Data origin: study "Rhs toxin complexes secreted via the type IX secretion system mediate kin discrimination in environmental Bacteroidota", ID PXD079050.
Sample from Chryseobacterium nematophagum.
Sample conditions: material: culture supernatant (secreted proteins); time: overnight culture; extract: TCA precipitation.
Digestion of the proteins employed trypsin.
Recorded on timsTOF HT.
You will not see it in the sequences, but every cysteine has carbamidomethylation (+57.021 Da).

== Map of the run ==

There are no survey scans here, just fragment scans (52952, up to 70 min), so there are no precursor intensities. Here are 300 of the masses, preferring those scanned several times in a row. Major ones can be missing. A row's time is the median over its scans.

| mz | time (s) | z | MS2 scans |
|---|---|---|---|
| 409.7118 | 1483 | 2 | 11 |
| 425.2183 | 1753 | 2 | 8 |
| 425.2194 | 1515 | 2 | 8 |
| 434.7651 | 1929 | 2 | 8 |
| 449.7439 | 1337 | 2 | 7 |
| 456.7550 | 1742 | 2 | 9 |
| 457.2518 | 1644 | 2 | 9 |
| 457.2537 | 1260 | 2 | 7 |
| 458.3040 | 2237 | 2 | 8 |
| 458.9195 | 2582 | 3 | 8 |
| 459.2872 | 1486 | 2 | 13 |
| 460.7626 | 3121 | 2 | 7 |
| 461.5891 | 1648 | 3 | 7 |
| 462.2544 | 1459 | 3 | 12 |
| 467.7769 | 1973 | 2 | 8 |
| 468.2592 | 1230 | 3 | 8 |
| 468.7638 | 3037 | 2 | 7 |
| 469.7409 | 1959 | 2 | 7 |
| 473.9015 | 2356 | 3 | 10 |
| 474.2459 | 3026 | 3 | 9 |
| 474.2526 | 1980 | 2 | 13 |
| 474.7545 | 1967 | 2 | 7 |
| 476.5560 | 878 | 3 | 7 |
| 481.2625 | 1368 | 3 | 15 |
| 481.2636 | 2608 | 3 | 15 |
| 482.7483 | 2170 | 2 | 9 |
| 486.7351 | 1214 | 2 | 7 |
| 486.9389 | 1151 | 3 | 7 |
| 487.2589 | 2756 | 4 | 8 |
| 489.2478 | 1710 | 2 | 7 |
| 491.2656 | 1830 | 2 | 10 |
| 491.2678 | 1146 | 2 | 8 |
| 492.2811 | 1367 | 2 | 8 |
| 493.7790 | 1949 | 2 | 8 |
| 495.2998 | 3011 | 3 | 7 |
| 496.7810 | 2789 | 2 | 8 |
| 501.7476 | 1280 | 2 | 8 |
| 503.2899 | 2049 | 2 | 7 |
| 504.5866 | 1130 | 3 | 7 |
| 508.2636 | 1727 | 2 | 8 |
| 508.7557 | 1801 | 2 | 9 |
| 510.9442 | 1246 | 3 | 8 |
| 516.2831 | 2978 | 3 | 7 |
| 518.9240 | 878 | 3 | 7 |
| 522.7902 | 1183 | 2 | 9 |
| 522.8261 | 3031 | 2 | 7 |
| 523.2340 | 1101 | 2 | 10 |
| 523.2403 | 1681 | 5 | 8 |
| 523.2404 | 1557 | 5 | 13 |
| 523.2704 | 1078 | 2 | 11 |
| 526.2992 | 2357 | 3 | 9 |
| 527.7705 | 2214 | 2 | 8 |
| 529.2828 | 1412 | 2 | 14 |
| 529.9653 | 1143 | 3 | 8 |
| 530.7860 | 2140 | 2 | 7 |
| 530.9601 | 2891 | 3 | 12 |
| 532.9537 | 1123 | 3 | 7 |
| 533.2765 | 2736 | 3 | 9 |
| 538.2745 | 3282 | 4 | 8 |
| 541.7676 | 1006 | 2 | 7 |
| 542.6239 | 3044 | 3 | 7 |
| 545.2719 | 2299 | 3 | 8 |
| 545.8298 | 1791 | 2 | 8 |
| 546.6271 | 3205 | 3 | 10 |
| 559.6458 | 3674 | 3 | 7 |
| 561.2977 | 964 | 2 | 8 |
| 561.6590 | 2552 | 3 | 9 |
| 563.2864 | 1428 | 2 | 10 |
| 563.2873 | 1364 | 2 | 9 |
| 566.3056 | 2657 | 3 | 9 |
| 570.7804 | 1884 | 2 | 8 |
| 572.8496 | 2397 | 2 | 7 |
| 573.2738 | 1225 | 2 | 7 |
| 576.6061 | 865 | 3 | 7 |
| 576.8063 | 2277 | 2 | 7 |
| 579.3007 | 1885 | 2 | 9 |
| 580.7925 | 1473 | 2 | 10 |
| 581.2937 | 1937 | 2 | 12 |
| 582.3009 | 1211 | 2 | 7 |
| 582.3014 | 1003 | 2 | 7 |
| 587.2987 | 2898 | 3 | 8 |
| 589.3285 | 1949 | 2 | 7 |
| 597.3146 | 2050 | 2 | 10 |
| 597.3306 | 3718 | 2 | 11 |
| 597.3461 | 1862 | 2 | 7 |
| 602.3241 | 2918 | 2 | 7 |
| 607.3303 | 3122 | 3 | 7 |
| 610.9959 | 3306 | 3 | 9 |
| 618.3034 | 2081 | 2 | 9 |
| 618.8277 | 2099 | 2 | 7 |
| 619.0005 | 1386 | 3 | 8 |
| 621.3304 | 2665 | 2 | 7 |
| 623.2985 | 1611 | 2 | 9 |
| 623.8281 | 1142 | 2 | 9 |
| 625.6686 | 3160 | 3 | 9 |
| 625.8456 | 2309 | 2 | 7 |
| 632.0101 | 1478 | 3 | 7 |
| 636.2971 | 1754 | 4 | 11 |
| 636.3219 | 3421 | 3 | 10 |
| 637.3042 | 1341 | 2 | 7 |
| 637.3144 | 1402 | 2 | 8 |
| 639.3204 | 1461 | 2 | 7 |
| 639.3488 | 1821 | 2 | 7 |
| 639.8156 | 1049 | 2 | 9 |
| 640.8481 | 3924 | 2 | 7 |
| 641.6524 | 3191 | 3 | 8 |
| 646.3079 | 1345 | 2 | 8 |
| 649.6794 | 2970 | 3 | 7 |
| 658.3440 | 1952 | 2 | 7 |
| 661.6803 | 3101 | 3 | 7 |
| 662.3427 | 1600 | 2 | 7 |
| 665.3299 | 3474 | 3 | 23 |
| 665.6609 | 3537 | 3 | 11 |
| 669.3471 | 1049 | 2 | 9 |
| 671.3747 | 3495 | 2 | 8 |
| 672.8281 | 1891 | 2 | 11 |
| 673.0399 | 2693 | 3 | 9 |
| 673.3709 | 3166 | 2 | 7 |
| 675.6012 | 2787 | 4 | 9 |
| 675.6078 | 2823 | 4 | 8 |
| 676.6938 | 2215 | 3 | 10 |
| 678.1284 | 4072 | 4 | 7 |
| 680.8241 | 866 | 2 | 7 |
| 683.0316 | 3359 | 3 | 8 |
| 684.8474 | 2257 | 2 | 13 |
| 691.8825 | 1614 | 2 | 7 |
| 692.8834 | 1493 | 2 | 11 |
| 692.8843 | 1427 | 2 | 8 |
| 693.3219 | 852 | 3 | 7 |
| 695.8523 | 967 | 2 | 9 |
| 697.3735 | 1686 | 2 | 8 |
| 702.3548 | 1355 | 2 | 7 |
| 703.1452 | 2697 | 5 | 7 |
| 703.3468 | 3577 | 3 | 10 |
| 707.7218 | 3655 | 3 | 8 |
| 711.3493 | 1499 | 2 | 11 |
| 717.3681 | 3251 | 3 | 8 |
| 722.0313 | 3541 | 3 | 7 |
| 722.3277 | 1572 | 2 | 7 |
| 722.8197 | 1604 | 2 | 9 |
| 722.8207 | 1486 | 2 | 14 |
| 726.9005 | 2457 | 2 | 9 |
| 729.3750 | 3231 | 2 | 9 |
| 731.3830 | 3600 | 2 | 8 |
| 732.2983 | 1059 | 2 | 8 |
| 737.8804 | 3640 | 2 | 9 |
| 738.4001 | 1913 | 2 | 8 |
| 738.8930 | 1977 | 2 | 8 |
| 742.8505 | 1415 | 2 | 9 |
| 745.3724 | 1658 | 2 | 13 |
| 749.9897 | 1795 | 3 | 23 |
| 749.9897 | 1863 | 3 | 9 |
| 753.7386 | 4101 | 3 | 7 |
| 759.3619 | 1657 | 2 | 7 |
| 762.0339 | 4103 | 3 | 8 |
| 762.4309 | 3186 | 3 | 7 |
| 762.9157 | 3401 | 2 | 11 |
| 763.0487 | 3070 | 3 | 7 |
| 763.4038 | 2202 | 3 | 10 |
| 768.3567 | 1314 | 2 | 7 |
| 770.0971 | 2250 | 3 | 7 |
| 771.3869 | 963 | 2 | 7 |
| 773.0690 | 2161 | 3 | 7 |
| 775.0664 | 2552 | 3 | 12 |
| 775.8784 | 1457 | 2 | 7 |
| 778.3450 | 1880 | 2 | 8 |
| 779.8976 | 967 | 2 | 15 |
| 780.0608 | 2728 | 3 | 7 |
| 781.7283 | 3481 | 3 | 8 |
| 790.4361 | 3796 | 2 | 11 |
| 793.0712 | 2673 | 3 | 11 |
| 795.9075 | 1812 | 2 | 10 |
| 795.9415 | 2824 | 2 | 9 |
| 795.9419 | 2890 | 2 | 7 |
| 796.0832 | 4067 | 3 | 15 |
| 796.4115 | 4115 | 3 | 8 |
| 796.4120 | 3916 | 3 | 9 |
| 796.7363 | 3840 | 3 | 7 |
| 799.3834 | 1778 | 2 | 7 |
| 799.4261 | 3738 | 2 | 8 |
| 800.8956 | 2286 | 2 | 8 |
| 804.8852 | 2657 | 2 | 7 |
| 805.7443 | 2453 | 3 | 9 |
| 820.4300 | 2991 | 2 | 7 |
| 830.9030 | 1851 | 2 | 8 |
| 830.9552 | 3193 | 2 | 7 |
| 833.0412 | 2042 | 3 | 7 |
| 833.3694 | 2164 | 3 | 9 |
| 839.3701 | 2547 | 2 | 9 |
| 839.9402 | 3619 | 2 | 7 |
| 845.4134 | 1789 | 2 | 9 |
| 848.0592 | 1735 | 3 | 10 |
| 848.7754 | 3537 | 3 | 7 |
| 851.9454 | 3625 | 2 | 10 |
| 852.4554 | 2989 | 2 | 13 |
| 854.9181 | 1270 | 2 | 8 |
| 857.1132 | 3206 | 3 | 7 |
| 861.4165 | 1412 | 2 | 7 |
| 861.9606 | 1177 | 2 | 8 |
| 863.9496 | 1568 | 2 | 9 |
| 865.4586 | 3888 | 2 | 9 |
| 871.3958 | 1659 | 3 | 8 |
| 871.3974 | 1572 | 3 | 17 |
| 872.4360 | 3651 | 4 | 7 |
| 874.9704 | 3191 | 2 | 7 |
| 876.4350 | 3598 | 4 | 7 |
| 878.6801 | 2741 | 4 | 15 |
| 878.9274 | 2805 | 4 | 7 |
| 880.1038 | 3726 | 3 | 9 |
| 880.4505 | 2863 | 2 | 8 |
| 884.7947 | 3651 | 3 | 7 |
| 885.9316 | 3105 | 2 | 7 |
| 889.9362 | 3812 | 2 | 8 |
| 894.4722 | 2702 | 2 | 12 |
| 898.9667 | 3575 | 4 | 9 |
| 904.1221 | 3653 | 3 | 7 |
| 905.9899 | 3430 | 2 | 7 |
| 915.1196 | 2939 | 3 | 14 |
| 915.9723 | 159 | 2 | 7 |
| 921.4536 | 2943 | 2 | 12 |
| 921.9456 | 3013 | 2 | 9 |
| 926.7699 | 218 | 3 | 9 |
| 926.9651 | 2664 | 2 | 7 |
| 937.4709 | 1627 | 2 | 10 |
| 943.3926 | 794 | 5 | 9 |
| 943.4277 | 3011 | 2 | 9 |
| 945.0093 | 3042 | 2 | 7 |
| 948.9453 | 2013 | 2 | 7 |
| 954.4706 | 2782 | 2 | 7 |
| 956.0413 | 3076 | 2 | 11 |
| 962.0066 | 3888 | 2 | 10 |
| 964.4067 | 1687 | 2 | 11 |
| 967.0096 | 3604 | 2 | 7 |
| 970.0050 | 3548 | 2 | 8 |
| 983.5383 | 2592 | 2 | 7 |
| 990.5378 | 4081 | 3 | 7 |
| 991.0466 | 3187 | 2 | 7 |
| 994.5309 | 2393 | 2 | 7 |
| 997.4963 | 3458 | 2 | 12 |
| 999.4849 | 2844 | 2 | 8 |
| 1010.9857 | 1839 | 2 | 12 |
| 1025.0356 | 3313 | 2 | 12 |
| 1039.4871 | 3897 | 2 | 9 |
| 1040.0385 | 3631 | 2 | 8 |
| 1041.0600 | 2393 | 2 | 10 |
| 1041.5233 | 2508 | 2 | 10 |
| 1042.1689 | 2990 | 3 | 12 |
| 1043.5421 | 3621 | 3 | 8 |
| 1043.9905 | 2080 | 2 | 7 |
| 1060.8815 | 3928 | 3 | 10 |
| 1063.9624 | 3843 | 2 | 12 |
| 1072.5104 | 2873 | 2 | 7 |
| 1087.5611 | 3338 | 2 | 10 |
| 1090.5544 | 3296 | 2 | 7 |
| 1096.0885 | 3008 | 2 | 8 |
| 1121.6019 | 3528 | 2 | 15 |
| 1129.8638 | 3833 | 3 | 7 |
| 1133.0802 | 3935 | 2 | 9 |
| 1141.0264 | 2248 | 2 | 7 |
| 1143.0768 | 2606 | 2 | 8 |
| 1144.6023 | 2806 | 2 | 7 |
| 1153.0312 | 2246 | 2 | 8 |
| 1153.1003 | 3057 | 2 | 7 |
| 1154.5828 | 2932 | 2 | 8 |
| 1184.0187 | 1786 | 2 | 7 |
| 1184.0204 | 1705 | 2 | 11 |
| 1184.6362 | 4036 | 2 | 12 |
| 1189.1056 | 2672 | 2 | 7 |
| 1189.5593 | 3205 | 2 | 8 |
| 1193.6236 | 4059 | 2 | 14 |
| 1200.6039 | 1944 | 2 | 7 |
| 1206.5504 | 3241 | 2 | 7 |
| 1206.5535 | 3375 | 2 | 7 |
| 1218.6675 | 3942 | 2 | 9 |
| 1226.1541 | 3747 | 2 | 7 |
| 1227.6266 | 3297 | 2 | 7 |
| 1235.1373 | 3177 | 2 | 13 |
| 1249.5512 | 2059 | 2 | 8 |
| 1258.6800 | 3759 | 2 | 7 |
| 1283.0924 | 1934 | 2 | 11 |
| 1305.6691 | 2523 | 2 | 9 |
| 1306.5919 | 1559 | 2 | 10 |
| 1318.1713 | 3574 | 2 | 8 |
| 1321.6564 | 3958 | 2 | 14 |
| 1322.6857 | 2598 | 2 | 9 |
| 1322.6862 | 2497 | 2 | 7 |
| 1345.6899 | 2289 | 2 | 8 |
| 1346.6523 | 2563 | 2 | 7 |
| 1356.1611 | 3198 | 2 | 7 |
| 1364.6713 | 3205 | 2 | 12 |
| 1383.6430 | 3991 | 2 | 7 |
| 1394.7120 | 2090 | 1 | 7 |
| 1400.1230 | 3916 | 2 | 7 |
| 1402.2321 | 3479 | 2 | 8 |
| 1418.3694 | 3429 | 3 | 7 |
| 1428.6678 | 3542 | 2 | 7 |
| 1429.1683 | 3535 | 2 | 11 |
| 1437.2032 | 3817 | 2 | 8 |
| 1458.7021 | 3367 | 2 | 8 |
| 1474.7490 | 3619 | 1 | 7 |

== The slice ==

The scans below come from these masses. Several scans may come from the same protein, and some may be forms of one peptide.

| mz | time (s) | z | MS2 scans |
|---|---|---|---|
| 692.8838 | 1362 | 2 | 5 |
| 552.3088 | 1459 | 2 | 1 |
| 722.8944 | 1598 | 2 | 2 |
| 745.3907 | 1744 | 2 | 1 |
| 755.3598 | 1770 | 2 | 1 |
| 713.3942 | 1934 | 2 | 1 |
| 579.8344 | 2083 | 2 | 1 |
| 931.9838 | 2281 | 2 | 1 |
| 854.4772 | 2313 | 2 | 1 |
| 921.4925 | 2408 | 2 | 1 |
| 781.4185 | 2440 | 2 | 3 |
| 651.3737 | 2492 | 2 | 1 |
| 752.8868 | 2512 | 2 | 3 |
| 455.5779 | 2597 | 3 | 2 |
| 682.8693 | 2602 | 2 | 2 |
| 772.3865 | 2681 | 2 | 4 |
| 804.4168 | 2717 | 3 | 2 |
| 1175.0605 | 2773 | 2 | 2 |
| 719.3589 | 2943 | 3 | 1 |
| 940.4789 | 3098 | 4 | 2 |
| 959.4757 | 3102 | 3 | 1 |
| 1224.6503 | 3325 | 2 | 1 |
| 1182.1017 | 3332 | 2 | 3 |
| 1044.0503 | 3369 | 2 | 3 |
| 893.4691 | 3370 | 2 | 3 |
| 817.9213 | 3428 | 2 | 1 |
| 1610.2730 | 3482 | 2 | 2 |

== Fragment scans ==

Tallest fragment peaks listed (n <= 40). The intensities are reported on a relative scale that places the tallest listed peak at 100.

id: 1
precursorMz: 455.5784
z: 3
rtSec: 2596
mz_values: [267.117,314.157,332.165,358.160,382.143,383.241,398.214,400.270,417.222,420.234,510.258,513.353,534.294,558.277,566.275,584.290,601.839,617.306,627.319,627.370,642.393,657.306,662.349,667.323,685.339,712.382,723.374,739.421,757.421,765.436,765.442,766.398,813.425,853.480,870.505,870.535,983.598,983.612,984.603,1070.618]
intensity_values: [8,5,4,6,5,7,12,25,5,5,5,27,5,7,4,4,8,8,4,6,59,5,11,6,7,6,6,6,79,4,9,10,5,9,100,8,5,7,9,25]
ID: YMSILDELPKR
How sure: 99%
Identified fragments: 400.270 (y3); 513.353 (y4); 642.393 (y5); 757.421 (y6); 870.505 (y7); 983.598 (y8); 1070.618 (y9); 382.143 (b3); 383.241 (y3-NH3); 853.480 (y7-NH3); 267.117 (a2); 332.165 (internal MSI); 358.160 (internal LDE)

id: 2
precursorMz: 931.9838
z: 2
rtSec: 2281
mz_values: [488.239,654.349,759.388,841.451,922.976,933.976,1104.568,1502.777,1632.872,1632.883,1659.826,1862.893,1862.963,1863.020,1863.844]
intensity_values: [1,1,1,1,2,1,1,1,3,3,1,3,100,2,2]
ID: TEKESAIAHYLSTVEGK
How sure: 90%
Identified fragments: 1104.568 (y10); 1632.872 (y15); 488.239 (b4); 759.388 (b7); 1659.826 (b15); 922.976 (parent-H2O²⁺); 1862.963 (parent)

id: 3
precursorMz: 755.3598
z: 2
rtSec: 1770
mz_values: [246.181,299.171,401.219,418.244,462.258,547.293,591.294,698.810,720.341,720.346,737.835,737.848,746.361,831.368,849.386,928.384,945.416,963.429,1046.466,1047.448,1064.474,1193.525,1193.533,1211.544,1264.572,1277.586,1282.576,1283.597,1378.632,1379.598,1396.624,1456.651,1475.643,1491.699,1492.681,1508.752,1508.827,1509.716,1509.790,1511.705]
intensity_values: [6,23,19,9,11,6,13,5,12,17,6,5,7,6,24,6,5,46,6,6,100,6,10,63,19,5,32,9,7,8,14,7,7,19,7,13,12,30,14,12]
ID: INAFTNEEESEVK
How sure: 99%
Identified fragments: 246.181 (y2); 462.258 (y4); 591.294 (y5); 720.341 (y6); 849.386 (y7); 963.429 (y8); 1064.474 (y9); 1211.544 (y10); 1282.576 (y11); 1396.624 (y12); 698.810 (y12²⁺); 299.171 (b3); 547.293 (b5); 831.368 (y7-H2O); 945.416 (y8-H2O); 1046.466 (y9-H2O); 1047.448 (y9-NH3); 1193.533 (y10-H2O); 1264.572 (y11-H2O); 1378.632 (y12-H2O); 1379.598 (y12-NH3); 746.361 (parent-H2O²⁺); 1509.716 (parent)

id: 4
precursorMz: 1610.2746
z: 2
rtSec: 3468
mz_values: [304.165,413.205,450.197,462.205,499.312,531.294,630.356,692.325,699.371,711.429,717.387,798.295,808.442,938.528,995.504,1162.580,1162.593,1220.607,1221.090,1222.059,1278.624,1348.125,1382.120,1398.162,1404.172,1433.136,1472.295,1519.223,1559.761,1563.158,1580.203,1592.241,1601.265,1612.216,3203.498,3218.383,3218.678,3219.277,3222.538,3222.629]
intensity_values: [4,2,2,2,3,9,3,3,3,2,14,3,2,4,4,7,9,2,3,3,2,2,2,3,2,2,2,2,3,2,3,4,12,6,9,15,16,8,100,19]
ID: VQNALGEIIN(deam)GYYDSGTNFPANYSVDIQR
How sure: 35%
Next best: VQNALGEIINGYYDSGTN(deam)FPANYSVDIQR (prob. 10%); VQNALGEIINGYYDSGTNFPANYSVDIQR with an M+1 precursor (prob. 5%); anything else (prob. 50%)
Identified fragments (top candidate): 531.294 (y4); 630.356 (y5); 717.387 (y6); 1162.580 (y10); 1404.172 (y25²⁺); 938.528 (b9); 699.371 (y6-H2O); 1601.265 (parent-H2O²⁺)

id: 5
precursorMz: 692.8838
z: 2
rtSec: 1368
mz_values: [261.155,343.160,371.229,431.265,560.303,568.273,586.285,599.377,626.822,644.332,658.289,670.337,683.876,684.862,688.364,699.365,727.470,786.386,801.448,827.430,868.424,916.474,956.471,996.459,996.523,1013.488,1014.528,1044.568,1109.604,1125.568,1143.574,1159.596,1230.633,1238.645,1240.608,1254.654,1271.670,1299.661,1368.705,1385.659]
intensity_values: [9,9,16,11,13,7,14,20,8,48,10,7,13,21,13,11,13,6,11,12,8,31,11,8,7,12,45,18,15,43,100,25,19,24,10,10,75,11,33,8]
ID: no confident match
Part of the spectrum fits: VGADKDLQEGINK/2 at m/z 693.87, with 261.155 (y2); 343.160 (b4); 431.265 (y4); 560.303 (y5); 586.285 (b6); 688.364 (y6); 699.365 (b7); 801.448 (y7); 827.430 (b8); 916.474 (y8); 956.471 (b9); 1013.488 (b10); 1044.568 (y9); 1159.596 (y10); 1230.633 (y11); 1240.608 (b12)

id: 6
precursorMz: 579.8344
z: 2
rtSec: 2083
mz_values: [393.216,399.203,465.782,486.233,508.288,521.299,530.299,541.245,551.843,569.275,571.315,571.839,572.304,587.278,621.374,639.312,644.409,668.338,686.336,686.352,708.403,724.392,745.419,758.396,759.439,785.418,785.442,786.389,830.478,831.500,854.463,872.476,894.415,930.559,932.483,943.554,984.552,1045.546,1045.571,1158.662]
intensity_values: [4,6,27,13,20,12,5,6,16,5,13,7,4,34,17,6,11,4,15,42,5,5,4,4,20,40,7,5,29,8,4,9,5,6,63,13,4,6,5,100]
ID: ILFVVTSHDK
How sure: 99%
Identified fragments: 399.203 (y3); 486.233 (y4); 587.278 (y5); 686.352 (y6); 785.418 (y7); 393.216 (y7²⁺); 932.483 (y8); 1045.571 (y9); 569.275 (y5-H2O); 668.338 (y6-H2O); 571.315 (parent-NH3²⁺); 1158.662 (parent)

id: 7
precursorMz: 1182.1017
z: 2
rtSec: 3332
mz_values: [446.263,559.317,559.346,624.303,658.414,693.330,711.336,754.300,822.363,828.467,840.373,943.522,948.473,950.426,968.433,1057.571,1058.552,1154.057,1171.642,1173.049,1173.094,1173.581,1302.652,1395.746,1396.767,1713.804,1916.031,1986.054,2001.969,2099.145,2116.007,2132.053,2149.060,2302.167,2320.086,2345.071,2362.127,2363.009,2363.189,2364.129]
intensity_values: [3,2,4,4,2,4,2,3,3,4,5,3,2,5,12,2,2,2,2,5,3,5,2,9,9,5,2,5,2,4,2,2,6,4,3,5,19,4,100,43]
ID: TIFDFSEQPQLNNGNVLEGIK
How sure: 99%
Identified fragments: 446.263 (y4); 559.346 (y5); 658.414 (y6); 943.522 (y9); 1057.571 (y10); 1395.746 (y13); 2001.969 (y18); 2149.060 (y19); 624.303 (b5); 711.336 (b6); 840.373 (b7); 968.433 (b8); 2132.053 (y19-NH3); 693.330 (b6-H2O); 822.363 (b7-H2O); 950.426 (b8-H2O); 1173.094 (parent-H2O²⁺); 1173.581 (parent-NH3²⁺); 2363.189 (parent)

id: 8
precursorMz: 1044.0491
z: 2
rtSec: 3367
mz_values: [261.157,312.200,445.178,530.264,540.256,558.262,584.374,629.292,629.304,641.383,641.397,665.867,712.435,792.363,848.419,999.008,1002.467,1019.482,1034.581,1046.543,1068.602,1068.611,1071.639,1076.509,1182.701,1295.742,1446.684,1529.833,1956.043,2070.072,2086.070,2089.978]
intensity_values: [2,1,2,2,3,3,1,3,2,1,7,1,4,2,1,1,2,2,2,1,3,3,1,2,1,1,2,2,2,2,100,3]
ID: MPESIAYNLGGELAGPLINK
How sure: 99%
Identified fragments: 261.157 (y2); 584.374 (y5); 641.397 (y6); 712.435 (y7); 1068.602 (y11); 1295.742 (y13); 1529.833 (y15); 1956.043 (y19); 445.178 (b4); 558.262 (b5); 629.292 (b6); 792.363 (b7); 1019.482 (b9); 1076.509 (b10); 1446.684 (b14); 540.256 (b5-H2O); 1002.467 (b9-NH3); 530.264 (a5)

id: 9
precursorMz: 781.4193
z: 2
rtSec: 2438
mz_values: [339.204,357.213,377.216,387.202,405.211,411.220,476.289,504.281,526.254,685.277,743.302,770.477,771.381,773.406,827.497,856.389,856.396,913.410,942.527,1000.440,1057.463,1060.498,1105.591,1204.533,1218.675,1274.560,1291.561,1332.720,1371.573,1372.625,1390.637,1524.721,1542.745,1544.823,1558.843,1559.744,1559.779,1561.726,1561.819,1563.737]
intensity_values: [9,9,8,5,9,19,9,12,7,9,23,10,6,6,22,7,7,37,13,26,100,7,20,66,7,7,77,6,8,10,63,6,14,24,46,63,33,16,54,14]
ID: QTNIYDGPATQLIK
How sure: 90%
Identified fragments: 770.477 (y7); 827.497 (y8); 942.527 (y9); 1105.591 (y10); 1218.675 (y11); 1332.720 (y12); 1561.819 (parent)

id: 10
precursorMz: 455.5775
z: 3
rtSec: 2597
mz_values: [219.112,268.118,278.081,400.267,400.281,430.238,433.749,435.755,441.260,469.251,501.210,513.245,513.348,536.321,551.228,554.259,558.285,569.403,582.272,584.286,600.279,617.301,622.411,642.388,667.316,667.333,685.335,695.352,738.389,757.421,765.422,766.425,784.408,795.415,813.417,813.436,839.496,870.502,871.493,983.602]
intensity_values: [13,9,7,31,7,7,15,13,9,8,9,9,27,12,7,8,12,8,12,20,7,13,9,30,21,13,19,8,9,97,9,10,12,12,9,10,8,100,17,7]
Same precursor as scan 1 and at about the same time. Shared peaks include that scan's y3, y4, y5, y6, y7 and y8.
ID: YMSILDELPKR
How sure: 99%
Identified fragments: 400.267 (y3); 513.348 (y4); 642.388 (y5); 757.421 (y6); 870.502 (y7); 435.755 (y7²⁺); 983.602 (y8)

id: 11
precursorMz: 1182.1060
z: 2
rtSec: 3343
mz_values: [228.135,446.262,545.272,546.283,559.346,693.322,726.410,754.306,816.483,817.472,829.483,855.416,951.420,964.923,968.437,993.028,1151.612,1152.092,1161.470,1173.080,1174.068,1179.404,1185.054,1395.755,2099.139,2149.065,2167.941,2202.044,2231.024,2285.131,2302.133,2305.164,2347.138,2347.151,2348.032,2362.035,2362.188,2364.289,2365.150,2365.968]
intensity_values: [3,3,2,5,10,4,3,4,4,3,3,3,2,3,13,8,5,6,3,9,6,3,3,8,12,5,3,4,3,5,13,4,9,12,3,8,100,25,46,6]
The same precursor as scan 7 and at about the same time. Shared peaks include that scan's b8, y4, y5, y13 and y19.
ID: TIFDFSEQPQLNNGNVLEGIK
How sure: 90%
Identified fragments: 446.262 (y4); 559.346 (y5); 829.483 (y8); 1395.755 (y13); 2149.065 (y19); 968.437 (b8); 693.322 (b6-H2O); 951.420 (b8-NH3)

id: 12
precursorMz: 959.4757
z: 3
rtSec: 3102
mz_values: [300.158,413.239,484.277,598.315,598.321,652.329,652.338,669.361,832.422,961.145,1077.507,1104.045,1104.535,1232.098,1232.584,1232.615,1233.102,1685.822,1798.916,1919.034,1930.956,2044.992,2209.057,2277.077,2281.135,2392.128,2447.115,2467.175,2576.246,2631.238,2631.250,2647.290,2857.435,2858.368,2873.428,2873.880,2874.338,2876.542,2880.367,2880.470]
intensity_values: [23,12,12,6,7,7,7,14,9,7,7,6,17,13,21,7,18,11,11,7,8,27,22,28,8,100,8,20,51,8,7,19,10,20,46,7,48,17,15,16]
ID: DLALANAYNMIDEDGIN(deam)GGAPAKLEATK
How sure: 45%
Next best: DLALANAYNMIDEDGINGGAPAKLEATK with an M+1 precursor (prob. 15%); DLALANAYN(deam)MIDEDGINGGAPAKLEATK (prob. 5%); anything else (prob. 35%)
Identified fragments (top candidate): 1930.956 (y19); 2044.992 (y20); 1104.535 (y21²⁺); 1232.584 (y24²⁺); 300.158 (b3); 413.239 (b4); 484.277 (b5); 598.321 (b6); 669.361 (b7); 832.422 (b8); 1077.507 (b10); 2447.115 (y24-NH3); 2631.250 (y26-NH3); 652.329 (b7-NH3)

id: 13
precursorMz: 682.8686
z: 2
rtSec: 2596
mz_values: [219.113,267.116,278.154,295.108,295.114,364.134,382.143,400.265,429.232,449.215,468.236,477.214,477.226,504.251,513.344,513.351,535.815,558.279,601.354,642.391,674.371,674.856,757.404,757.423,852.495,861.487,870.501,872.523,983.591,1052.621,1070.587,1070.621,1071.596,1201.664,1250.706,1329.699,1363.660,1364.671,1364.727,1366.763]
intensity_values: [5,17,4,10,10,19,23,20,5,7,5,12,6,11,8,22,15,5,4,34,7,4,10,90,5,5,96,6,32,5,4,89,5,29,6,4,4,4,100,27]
Same neutral mass as scan 1, in a different charge state and at about the same time. The peaks in common include that scan's b3, y3, y4, y5, y6, y7, y8 and y9.
ID: YMSILDELPKR
How sure: 99%
Identified fragments: 400.265 (y3); 513.351 (y4); 642.391 (y5); 757.423 (y6); 870.501 (y7); 983.591 (y8); 1070.621 (y9); 535.815 (y9²⁺); 1201.664 (y10); 295.114 (b2); 382.143 (b3); 852.495 (y7-H2O); 1052.621 (y9-H2O); 364.134 (b3-H2O); 477.214 (b4-H2O); 267.116 (a2); 1364.727 (parent); 429.232 (internal SILD)

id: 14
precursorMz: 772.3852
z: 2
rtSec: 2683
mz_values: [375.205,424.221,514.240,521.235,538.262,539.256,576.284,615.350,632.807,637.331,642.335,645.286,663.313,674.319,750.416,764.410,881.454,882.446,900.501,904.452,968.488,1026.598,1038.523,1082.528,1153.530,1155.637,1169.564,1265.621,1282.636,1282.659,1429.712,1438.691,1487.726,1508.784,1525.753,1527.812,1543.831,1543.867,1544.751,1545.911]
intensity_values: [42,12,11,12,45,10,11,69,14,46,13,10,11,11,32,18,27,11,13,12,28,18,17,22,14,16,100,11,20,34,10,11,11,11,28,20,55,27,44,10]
ID: NFLSNSMLVNNYK
How sure: 99%
Identified fragments: 424.221 (y3); 538.262 (y4); 637.331 (y5); 750.416 (y6); 881.454 (y7); 968.488 (y8); 1082.528 (y9); 1169.564 (y10); 1282.636 (y11); 1429.712 (y12); 375.205 (b3); 576.284 (b5); 663.313 (b6); 521.235 (y4-NH3); 1265.621 (y11-NH3)

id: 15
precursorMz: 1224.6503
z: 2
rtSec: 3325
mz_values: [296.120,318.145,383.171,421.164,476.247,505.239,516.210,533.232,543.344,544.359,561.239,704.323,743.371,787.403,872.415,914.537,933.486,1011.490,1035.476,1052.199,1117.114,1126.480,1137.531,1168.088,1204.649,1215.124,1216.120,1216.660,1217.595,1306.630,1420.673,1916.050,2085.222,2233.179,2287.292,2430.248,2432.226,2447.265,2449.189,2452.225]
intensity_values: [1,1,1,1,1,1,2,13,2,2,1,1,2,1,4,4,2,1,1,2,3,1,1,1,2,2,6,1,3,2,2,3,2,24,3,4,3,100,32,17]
ID: TNPGYPIEYTAVNIGSNLPVTVK with an M+1 precursor
How sure: 55%
Next best: TNPGYPIEYTAVN(deam)IGSNLPVTVK (prob. 25%); anything else (prob. 20%)
The extra dalton could be deamidation or an isotope peak.
Identified fragments (top candidate): 543.344 (y5); 914.537 (y9); 533.232 (b5); 743.371 (b7); 872.415 (b8); 1035.476 (b9); 1306.630 (b12); 1420.673 (b13); 516.210 (b5-NH3); 505.239 (a5); 2447.265 (parent)

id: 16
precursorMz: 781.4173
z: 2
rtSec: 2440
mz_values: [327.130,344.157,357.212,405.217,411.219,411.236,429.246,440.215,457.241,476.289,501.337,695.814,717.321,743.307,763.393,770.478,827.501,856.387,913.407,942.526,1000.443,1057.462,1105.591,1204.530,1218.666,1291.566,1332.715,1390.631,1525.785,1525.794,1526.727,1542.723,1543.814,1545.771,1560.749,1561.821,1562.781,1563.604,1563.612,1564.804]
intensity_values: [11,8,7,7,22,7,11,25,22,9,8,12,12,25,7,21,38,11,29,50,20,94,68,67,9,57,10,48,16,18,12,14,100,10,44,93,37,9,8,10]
Same precursor as scan 9 and at about the same time. Recurring here: that scan's y7, y8, y9, y10, y11 and y12.
ID: QTNIYDGPATQLIK
How sure: 99%
Identified fragments: 501.337 (y4); 770.478 (y7); 827.501 (y8); 942.526 (y9); 1105.591 (y10); 1218.666 (y11); 1332.715 (y12); 344.157 (b3); 457.241 (b4); 327.130 (b3-NH3); 440.215 (b4-NH3); 717.321 (b6-H2O); 429.246 (a4); 1561.821 (parent)

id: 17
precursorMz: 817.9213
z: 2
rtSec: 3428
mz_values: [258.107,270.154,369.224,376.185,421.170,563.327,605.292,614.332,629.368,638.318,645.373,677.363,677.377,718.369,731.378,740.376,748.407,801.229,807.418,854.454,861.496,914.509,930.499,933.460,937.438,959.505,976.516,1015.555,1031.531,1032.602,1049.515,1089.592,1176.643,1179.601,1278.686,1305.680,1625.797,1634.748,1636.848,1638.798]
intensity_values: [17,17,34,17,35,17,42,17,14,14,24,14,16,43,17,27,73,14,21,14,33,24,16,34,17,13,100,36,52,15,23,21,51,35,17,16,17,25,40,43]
ID: SLEESIDIANQLFR
How sure: 99%
Identified fragments: 563.327 (y4); 677.377 (y5); 748.407 (y6); 861.496 (y7); 976.516 (y8); 1089.592 (y9); 1176.643 (y10); 1305.680 (y11); 731.378 (y6-NH3); 959.505 (y8-NH3)
Looks chimeric with: DAAYVAAQNGTIVFVNTLDGSAAGK/3 at m/z 818.42, with 258.107 (b3); 421.170 (b4); 605.292 (y7); 718.369 (y8); 933.460 (y10); 1179.601 (y12)

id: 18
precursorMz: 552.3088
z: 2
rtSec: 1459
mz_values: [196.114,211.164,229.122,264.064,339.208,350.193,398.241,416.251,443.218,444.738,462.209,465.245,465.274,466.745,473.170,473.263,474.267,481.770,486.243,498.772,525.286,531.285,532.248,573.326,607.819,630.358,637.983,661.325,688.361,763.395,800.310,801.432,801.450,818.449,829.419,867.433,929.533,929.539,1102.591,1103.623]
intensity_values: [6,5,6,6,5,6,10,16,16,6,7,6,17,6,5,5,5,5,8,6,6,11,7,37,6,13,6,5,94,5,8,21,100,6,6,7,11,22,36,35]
ID: SSKLDVEVAR
How sure: 99%
Identified fragments: 474.267 (y4); 573.326 (y5); 688.361 (y6); 801.450 (y7); 929.539 (y8); 465.274 (y8²⁺); 416.251 (b4); 531.285 (b5); 630.358 (b6); 465.245 (b9²⁺); 398.241 (b4-H2O)

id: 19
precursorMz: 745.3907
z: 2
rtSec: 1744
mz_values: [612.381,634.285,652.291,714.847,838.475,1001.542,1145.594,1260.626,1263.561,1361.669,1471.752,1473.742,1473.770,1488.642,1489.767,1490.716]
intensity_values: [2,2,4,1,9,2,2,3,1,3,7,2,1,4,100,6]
ID: KTDGSYPEGVLAPR
How sure: 90%
Identified fragments: 612.381 (y6); 838.475 (y8); 1001.542 (y9); 1145.594 (y11); 1260.626 (y12); 1361.669 (y13); 652.291 (b6); 634.285 (b6-H2O); 1489.767 (parent)

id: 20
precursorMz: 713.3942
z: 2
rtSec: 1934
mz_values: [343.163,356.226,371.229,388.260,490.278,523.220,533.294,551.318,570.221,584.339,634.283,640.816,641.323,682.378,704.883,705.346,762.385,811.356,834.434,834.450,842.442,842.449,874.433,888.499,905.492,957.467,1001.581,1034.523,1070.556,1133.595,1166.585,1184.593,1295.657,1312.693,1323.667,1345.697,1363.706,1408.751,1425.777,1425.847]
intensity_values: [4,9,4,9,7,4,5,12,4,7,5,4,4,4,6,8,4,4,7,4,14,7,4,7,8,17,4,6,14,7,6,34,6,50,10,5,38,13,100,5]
ID: IKNIDQYYQLK
How sure: 99%
Identified fragments: 388.260 (y3); 551.318 (y4); 842.442 (y6); 957.467 (y7); 1070.556 (y8); 1184.593 (y9); 1312.693 (y10); 356.226 (b3); 584.339 (b5); 1166.585 (b9); 371.229 (y3-NH3); 1295.657 (y10-NH3); 704.883 (parent-NH3²⁺); 1425.777 (parent); 343.163 (internal NID); 570.221 (internal DQYY)

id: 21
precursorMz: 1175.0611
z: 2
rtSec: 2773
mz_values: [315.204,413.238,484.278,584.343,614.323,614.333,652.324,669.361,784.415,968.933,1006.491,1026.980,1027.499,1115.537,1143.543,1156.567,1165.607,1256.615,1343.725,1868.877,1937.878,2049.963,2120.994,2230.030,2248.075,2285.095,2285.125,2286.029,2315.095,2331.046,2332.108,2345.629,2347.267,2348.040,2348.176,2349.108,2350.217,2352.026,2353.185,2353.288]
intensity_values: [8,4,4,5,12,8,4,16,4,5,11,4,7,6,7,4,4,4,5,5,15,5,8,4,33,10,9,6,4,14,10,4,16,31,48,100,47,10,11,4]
ID: DLALANAYNM(ox)IDEDGINGGAPAK
How sure: 90%
Identified fragments: 315.204 (y3); 614.323 (y7); 1143.543 (y12); 1256.615 (y13); 968.933 (y19²⁺); 2049.963 (y20); 2120.994 (y21); 413.238 (b4); 484.278 (b5); 669.361 (b7); 652.324 (b7-NH3); 2349.108 (parent)

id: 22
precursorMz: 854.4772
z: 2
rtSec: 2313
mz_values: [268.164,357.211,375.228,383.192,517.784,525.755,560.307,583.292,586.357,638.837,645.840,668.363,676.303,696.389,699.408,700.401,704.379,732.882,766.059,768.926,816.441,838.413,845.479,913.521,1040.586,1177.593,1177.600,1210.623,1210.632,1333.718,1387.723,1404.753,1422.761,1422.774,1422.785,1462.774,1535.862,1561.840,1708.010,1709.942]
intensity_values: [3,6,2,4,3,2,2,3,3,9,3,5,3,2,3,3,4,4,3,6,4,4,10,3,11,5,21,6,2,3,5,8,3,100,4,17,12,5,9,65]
ID: ATIPIGDQGRNPIEVK
How sure: 90%
Identified fragments: 375.228 (y3); 699.408 (y6); 1040.586 (y9); 1422.774 (y13); 1535.862 (y14); 668.363 (b7); 1333.718 (b13); 1462.774 (b14); 1561.840 (b15); 357.211 (y3-H2O); 1404.753 (y13-H2O); 268.164 (b3-H2O); 845.479 (parent-H2O²⁺); 383.192 (internal PIGD)

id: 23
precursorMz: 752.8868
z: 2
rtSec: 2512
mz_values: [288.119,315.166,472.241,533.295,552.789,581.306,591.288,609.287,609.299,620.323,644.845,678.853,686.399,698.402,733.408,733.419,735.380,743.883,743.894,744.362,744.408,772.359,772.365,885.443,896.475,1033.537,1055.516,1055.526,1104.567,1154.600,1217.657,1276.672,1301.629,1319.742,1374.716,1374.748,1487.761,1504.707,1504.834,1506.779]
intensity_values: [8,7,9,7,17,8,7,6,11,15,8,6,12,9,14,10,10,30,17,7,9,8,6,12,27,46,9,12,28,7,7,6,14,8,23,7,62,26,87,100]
ID: ESAIAHYLSTVEGK
How sure: 99%
Identified fragments: 533.295 (y5); 620.323 (y6); 733.408 (y7); 896.475 (y8); 1033.537 (y9); 1104.567 (y10); 552.789 (y10²⁺); 1217.657 (y11); 644.845 (y12²⁺); 288.119 (b3); 472.241 (b5); 609.299 (b6); 772.365 (b7); 885.443 (b8); 1301.629 (b12); 315.166 (y3-H2O); 591.288 (b6-H2O); 1055.516 (b10-H2O); 1154.600 (b11-H2O); 581.306 (a6); 743.883 (parent-H2O²⁺); 744.362 (parent-NH3²⁺)

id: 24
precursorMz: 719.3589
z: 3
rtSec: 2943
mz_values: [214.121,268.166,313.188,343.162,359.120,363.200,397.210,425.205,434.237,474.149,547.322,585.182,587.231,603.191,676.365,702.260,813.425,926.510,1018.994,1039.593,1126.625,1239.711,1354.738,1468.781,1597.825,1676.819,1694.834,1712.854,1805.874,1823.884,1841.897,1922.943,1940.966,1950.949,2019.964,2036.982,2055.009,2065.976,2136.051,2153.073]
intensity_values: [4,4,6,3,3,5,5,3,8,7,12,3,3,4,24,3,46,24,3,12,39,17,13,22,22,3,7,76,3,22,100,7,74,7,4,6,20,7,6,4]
ID: no reliable match

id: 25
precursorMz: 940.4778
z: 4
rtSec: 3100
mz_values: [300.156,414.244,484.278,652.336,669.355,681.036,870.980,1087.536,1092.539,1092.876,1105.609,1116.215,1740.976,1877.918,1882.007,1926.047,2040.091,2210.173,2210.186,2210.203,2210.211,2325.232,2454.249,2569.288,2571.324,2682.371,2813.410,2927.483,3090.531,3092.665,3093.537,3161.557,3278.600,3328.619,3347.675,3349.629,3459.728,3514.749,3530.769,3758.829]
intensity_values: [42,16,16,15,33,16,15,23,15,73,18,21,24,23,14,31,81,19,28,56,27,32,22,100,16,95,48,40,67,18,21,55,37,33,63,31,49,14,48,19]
Relative to scan 21, this peptide measures about 1409.77 Da heavier. Shared peaks include scan 21's b5 and b7. Moved by the same mass: that scan's y20 to 3459.728 (y33 here), y21 to 3530.769 (y34 here).
ID: DLALANAYNMIDEDGINGGAPAKLEATKDISNNALR
How sure: 90%
Identified fragments: 1740.976 (y16); 870.980 (y16²⁺); 1926.047 (y19); 2040.091 (y20); 2210.186 (y22); 1105.609 (y22²⁺); 2325.232 (y23); 2454.249 (y24); 2569.288 (y25); 2682.371 (y26); 2813.410 (y27); 2927.483 (y28); 3090.531 (y29); 3161.557 (y30); 1092.539 (y31³⁺); 1116.215 (y32³⁺); 3459.728 (y33); 3530.769 (y34); 300.156 (b3); 484.278 (b5); 669.355 (b7); 3328.619 (y32-H2O); 652.336 (b7-NH3)

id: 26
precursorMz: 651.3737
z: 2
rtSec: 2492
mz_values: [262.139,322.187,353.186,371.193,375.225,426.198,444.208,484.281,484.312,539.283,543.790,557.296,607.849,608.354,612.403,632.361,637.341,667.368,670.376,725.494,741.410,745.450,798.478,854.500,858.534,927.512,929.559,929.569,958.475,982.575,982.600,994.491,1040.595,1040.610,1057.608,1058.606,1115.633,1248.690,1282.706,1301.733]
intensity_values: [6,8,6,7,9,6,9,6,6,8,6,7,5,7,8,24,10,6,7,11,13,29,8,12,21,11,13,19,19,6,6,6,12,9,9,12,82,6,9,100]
ID: SVGEAILKELKN(deam)
How sure: 99%
Identified fragments: 262.139 (y2); 375.225 (y3); 632.361 (y5); 745.450 (y6); 858.534 (y7); 929.569 (y8); 1058.606 (y9); 1115.633 (y10); 607.849 (y11²⁺); 444.208 (b5); 557.296 (b6); 670.376 (b7); 798.478 (b8); 927.512 (b9); 1040.595 (b10); 426.198 (b5-H2O); 539.283 (b6-H2O); 1301.733 (parent); 371.193 (internal GEAI); 484.312 (internal ILKE); 608.354 (y11²⁺ 13C)

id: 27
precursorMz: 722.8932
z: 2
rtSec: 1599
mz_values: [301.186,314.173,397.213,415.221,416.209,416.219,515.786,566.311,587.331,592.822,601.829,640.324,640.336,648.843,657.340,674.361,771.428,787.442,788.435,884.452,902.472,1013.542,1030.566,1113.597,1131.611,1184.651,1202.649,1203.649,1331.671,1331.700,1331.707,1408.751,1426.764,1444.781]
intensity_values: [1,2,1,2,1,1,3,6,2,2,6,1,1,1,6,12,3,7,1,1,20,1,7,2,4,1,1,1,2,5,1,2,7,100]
ID: LEATKDISNNALR
How sure: 99%
Identified fragments: 587.331 (y5); 674.361 (y6); 787.442 (y7); 902.472 (y8); 1030.566 (y9); 515.786 (y9²⁺); 1131.611 (y10); 566.311 (y10²⁺); 1202.649 (y11); 601.829 (y11²⁺); 1331.700 (y12); 314.173 (b3); 415.221 (b4); 771.428 (b7); 657.340 (y6-NH3); 884.452 (y8-H2O); 1013.542 (y9-NH3); 1113.597 (y10-H2O); 1184.651 (y11-H2O); 592.822 (y11-H2O²⁺); 397.213 (b4-H2O); 640.324 (b6-H2O); 1444.781 (parent); 301.186 (internal ATK); 1203.649 (y11 13C)

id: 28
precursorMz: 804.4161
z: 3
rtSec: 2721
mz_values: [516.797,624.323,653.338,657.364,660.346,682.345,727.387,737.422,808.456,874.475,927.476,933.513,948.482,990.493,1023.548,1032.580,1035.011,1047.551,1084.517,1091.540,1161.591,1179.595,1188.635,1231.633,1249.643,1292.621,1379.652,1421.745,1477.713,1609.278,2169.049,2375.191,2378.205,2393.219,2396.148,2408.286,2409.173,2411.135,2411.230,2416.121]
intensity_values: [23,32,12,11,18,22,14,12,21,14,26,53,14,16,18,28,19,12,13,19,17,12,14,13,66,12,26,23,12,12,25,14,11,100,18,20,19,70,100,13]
ID: SKENIQFTVNPENTALQFTTK with an M+1 precursor
How sure: 90%
Identified fragments: 737.422 (y6); 808.456 (y7); 1023.548 (y9); 1249.643 (y11); 682.345 (y12²⁺); 948.482 (b8); 1047.551 (b9); 1161.591 (b10); 1231.633 (y11-H2O)

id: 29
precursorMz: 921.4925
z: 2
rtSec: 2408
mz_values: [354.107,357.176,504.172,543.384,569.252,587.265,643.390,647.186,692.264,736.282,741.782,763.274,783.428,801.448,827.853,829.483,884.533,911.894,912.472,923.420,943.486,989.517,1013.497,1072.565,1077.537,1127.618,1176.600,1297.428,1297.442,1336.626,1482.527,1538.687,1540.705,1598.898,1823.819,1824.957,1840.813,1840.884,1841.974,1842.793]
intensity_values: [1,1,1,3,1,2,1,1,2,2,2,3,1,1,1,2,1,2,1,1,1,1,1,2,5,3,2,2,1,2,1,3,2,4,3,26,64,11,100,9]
ID: QDITEKENQINALLGR
How sure: 90%
Identified fragments: 643.390 (y6); 884.533 (y8); 1127.618 (y10); 1598.898 (y14); 357.176 (b3); 587.265 (b5); 569.252 (b5-H2O); 912.472 (parent-H2O²⁺); 1841.974 (parent)

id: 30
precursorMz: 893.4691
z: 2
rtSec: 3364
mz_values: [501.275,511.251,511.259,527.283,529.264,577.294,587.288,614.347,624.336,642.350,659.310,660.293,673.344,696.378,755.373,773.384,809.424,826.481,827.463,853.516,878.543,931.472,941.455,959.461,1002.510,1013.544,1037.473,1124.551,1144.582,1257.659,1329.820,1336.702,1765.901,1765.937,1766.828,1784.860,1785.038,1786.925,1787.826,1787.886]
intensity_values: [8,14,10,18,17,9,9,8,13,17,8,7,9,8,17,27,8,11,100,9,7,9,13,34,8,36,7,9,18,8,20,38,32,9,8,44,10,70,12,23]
ID: LGTGAELMWPGNIIQ(deam)GK
How sure: 55%
Next best: LGTGAELMWPGN(deam)IIQGK (prob. 30%); anything else (prob. 15%)
These differ only in where the modification sits.
Identified fragments (top candidate): 827.463 (y8); 1013.544 (y9); 1144.582 (y10); 1257.659 (y11); 529.264 (b6); 642.350 (b7); 773.384 (b8); 959.461 (b9); 511.251 (b6-H2O); 624.336 (b7-H2O); 755.373 (b8-H2O); 941.455 (b9-H2O); 614.347 (a7); 931.472 (a9)

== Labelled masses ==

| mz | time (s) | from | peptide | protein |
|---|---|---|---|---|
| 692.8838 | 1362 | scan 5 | no label | - |
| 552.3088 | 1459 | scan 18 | SSKLDVEVAR | TolC family protein (A0A3M7L9V1) |
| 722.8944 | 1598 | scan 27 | LEATKDISNNALR | Streptolysin O (A0A3M7LGB3) |
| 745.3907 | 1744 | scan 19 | KTDGSYPEGVLAPR | Fibrobacter succinogenes major paralogous domain-containing protein (A0A3M7LB12) |
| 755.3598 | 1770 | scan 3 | INAFTNEEESEVK | Type 1 glutamine amidotransferase domain-containing protein (A0A3M7LAY1) |
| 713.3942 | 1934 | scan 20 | IKNIDQYYQLK | TolC family protein (A0A3M7L9V1) |
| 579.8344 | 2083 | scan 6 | ILFVVTSHDK | Type 1 glutamine amidotransferase domain-containing protein (A0A3M7LAY1) |
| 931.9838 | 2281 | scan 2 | TEKESAIAHYLSTVEGK | TolC family protein (A0A3M7L9V1) |
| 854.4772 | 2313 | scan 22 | ATIPIGDQGRNPIEVK | Streptolysin O (A0A3M7LGB3) |
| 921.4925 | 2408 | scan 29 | QDITEKENQINALLGR | TolC family protein (A0A3M7L9V1) |
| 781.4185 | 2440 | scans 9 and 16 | QTNIYDGPATQLIK | Streptolysin O (A0A3M7LGB3) |
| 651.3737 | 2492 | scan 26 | SVGEAILKELKN(deam) | Type 1 glutamine amidotransferase domain-containing protein (A0A3M7LAY1) |
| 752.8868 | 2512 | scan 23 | ESAIAHYLSTVEGK | TolC family protein (A0A3M7L9V1) |
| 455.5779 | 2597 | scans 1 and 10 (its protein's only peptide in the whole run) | YMSILDELPKR | Patatin (A0A3M7LDJ7) (rests on one peptide) |
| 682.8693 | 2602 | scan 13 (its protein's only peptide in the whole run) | YMSILDELPKR | Patatin (A0A3M7LDJ7) (rests on one peptide) |
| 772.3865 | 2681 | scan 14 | NFLSNSMLVNNYK | Streptolysin O (A0A3M7LGB3) |
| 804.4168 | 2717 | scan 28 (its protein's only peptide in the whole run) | SKENIQFTVNPENTALQFTTK with an M+1 precursor | T9SS C-terminal target domain-containing protein (A0A3M7L997) (rests on one peptide) |
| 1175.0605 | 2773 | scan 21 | DLALANAYNM(ox)IDEDGINGGAPAK | Streptolysin O (A0A3M7LGB3) |
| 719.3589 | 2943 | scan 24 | no label | - |
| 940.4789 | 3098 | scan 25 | DLALANAYNMIDEDGINGGAPAKLEATKDISNNALR | Streptolysin O (A0A3M7LGB3) |
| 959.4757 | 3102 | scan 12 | DLALANAYNMIDEDGIN(deam)GGAPAKLEATK (only a guess) | Streptolysin O (A0A3M7LGB3), if the peptide is right |
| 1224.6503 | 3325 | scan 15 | TNPGYPIEYTAVNIGSNLPVTVK with an M+1 precursor (uncertain) | Streptolysin O (A0A3M7LGB3), if the peptide is right |
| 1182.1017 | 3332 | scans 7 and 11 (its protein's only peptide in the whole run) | TIFDFSEQPQLNNGNVLEGIK | TonB-dependent receptor (A0A3M7TGA2) (rests on one peptide) |
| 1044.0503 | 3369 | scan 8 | MPESIAYNLGGELAGPLINK | TolC family protein (A0A3M7L9V1) |
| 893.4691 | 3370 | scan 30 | LGTGAELMWPGNIIQ(deam)GK (site uncertain) | Streptolysin O (A0A3M7LGB3) |
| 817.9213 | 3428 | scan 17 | SLEESIDIANQLFR | TolC family protein (A0A3M7L9V1) |
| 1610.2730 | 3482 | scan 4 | VQNALGEIIN(deam)GYYDSGTNFPANYSVDIQR (only a guess) | Streptolysin O (A0A3M7LGB3), if the peptide is right |

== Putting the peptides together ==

- Scans 2, 8, 17, 18, 20, 23 and 29: 7 peptides of TolC family protein (D1632_15650, A0A3M7L9V1). These scans cover residues 167-183, 258-273, 317-326, 352-371, 410-420 and 426-439 of its 485 residues.
- Scans 3, 6 and 26: 3 peptides of Type 1 glutamine amidotransferase domain-containing protein (D1632_15035, A0A3M7LAY1). These scans cover residues 5-14, 154-166 and 213-224 of its 224 residues.
- Scans 9, 14, 16, 21, 22, 25, 27 and 30: 7 peptides of Streptolysin O (D1632_04105, A0A3M7LGB3). These scans cover residues 36-49, 84-100, 108-123 and 477-525 of its 531 residues. Scans 4, 12 and 15 may belong here too.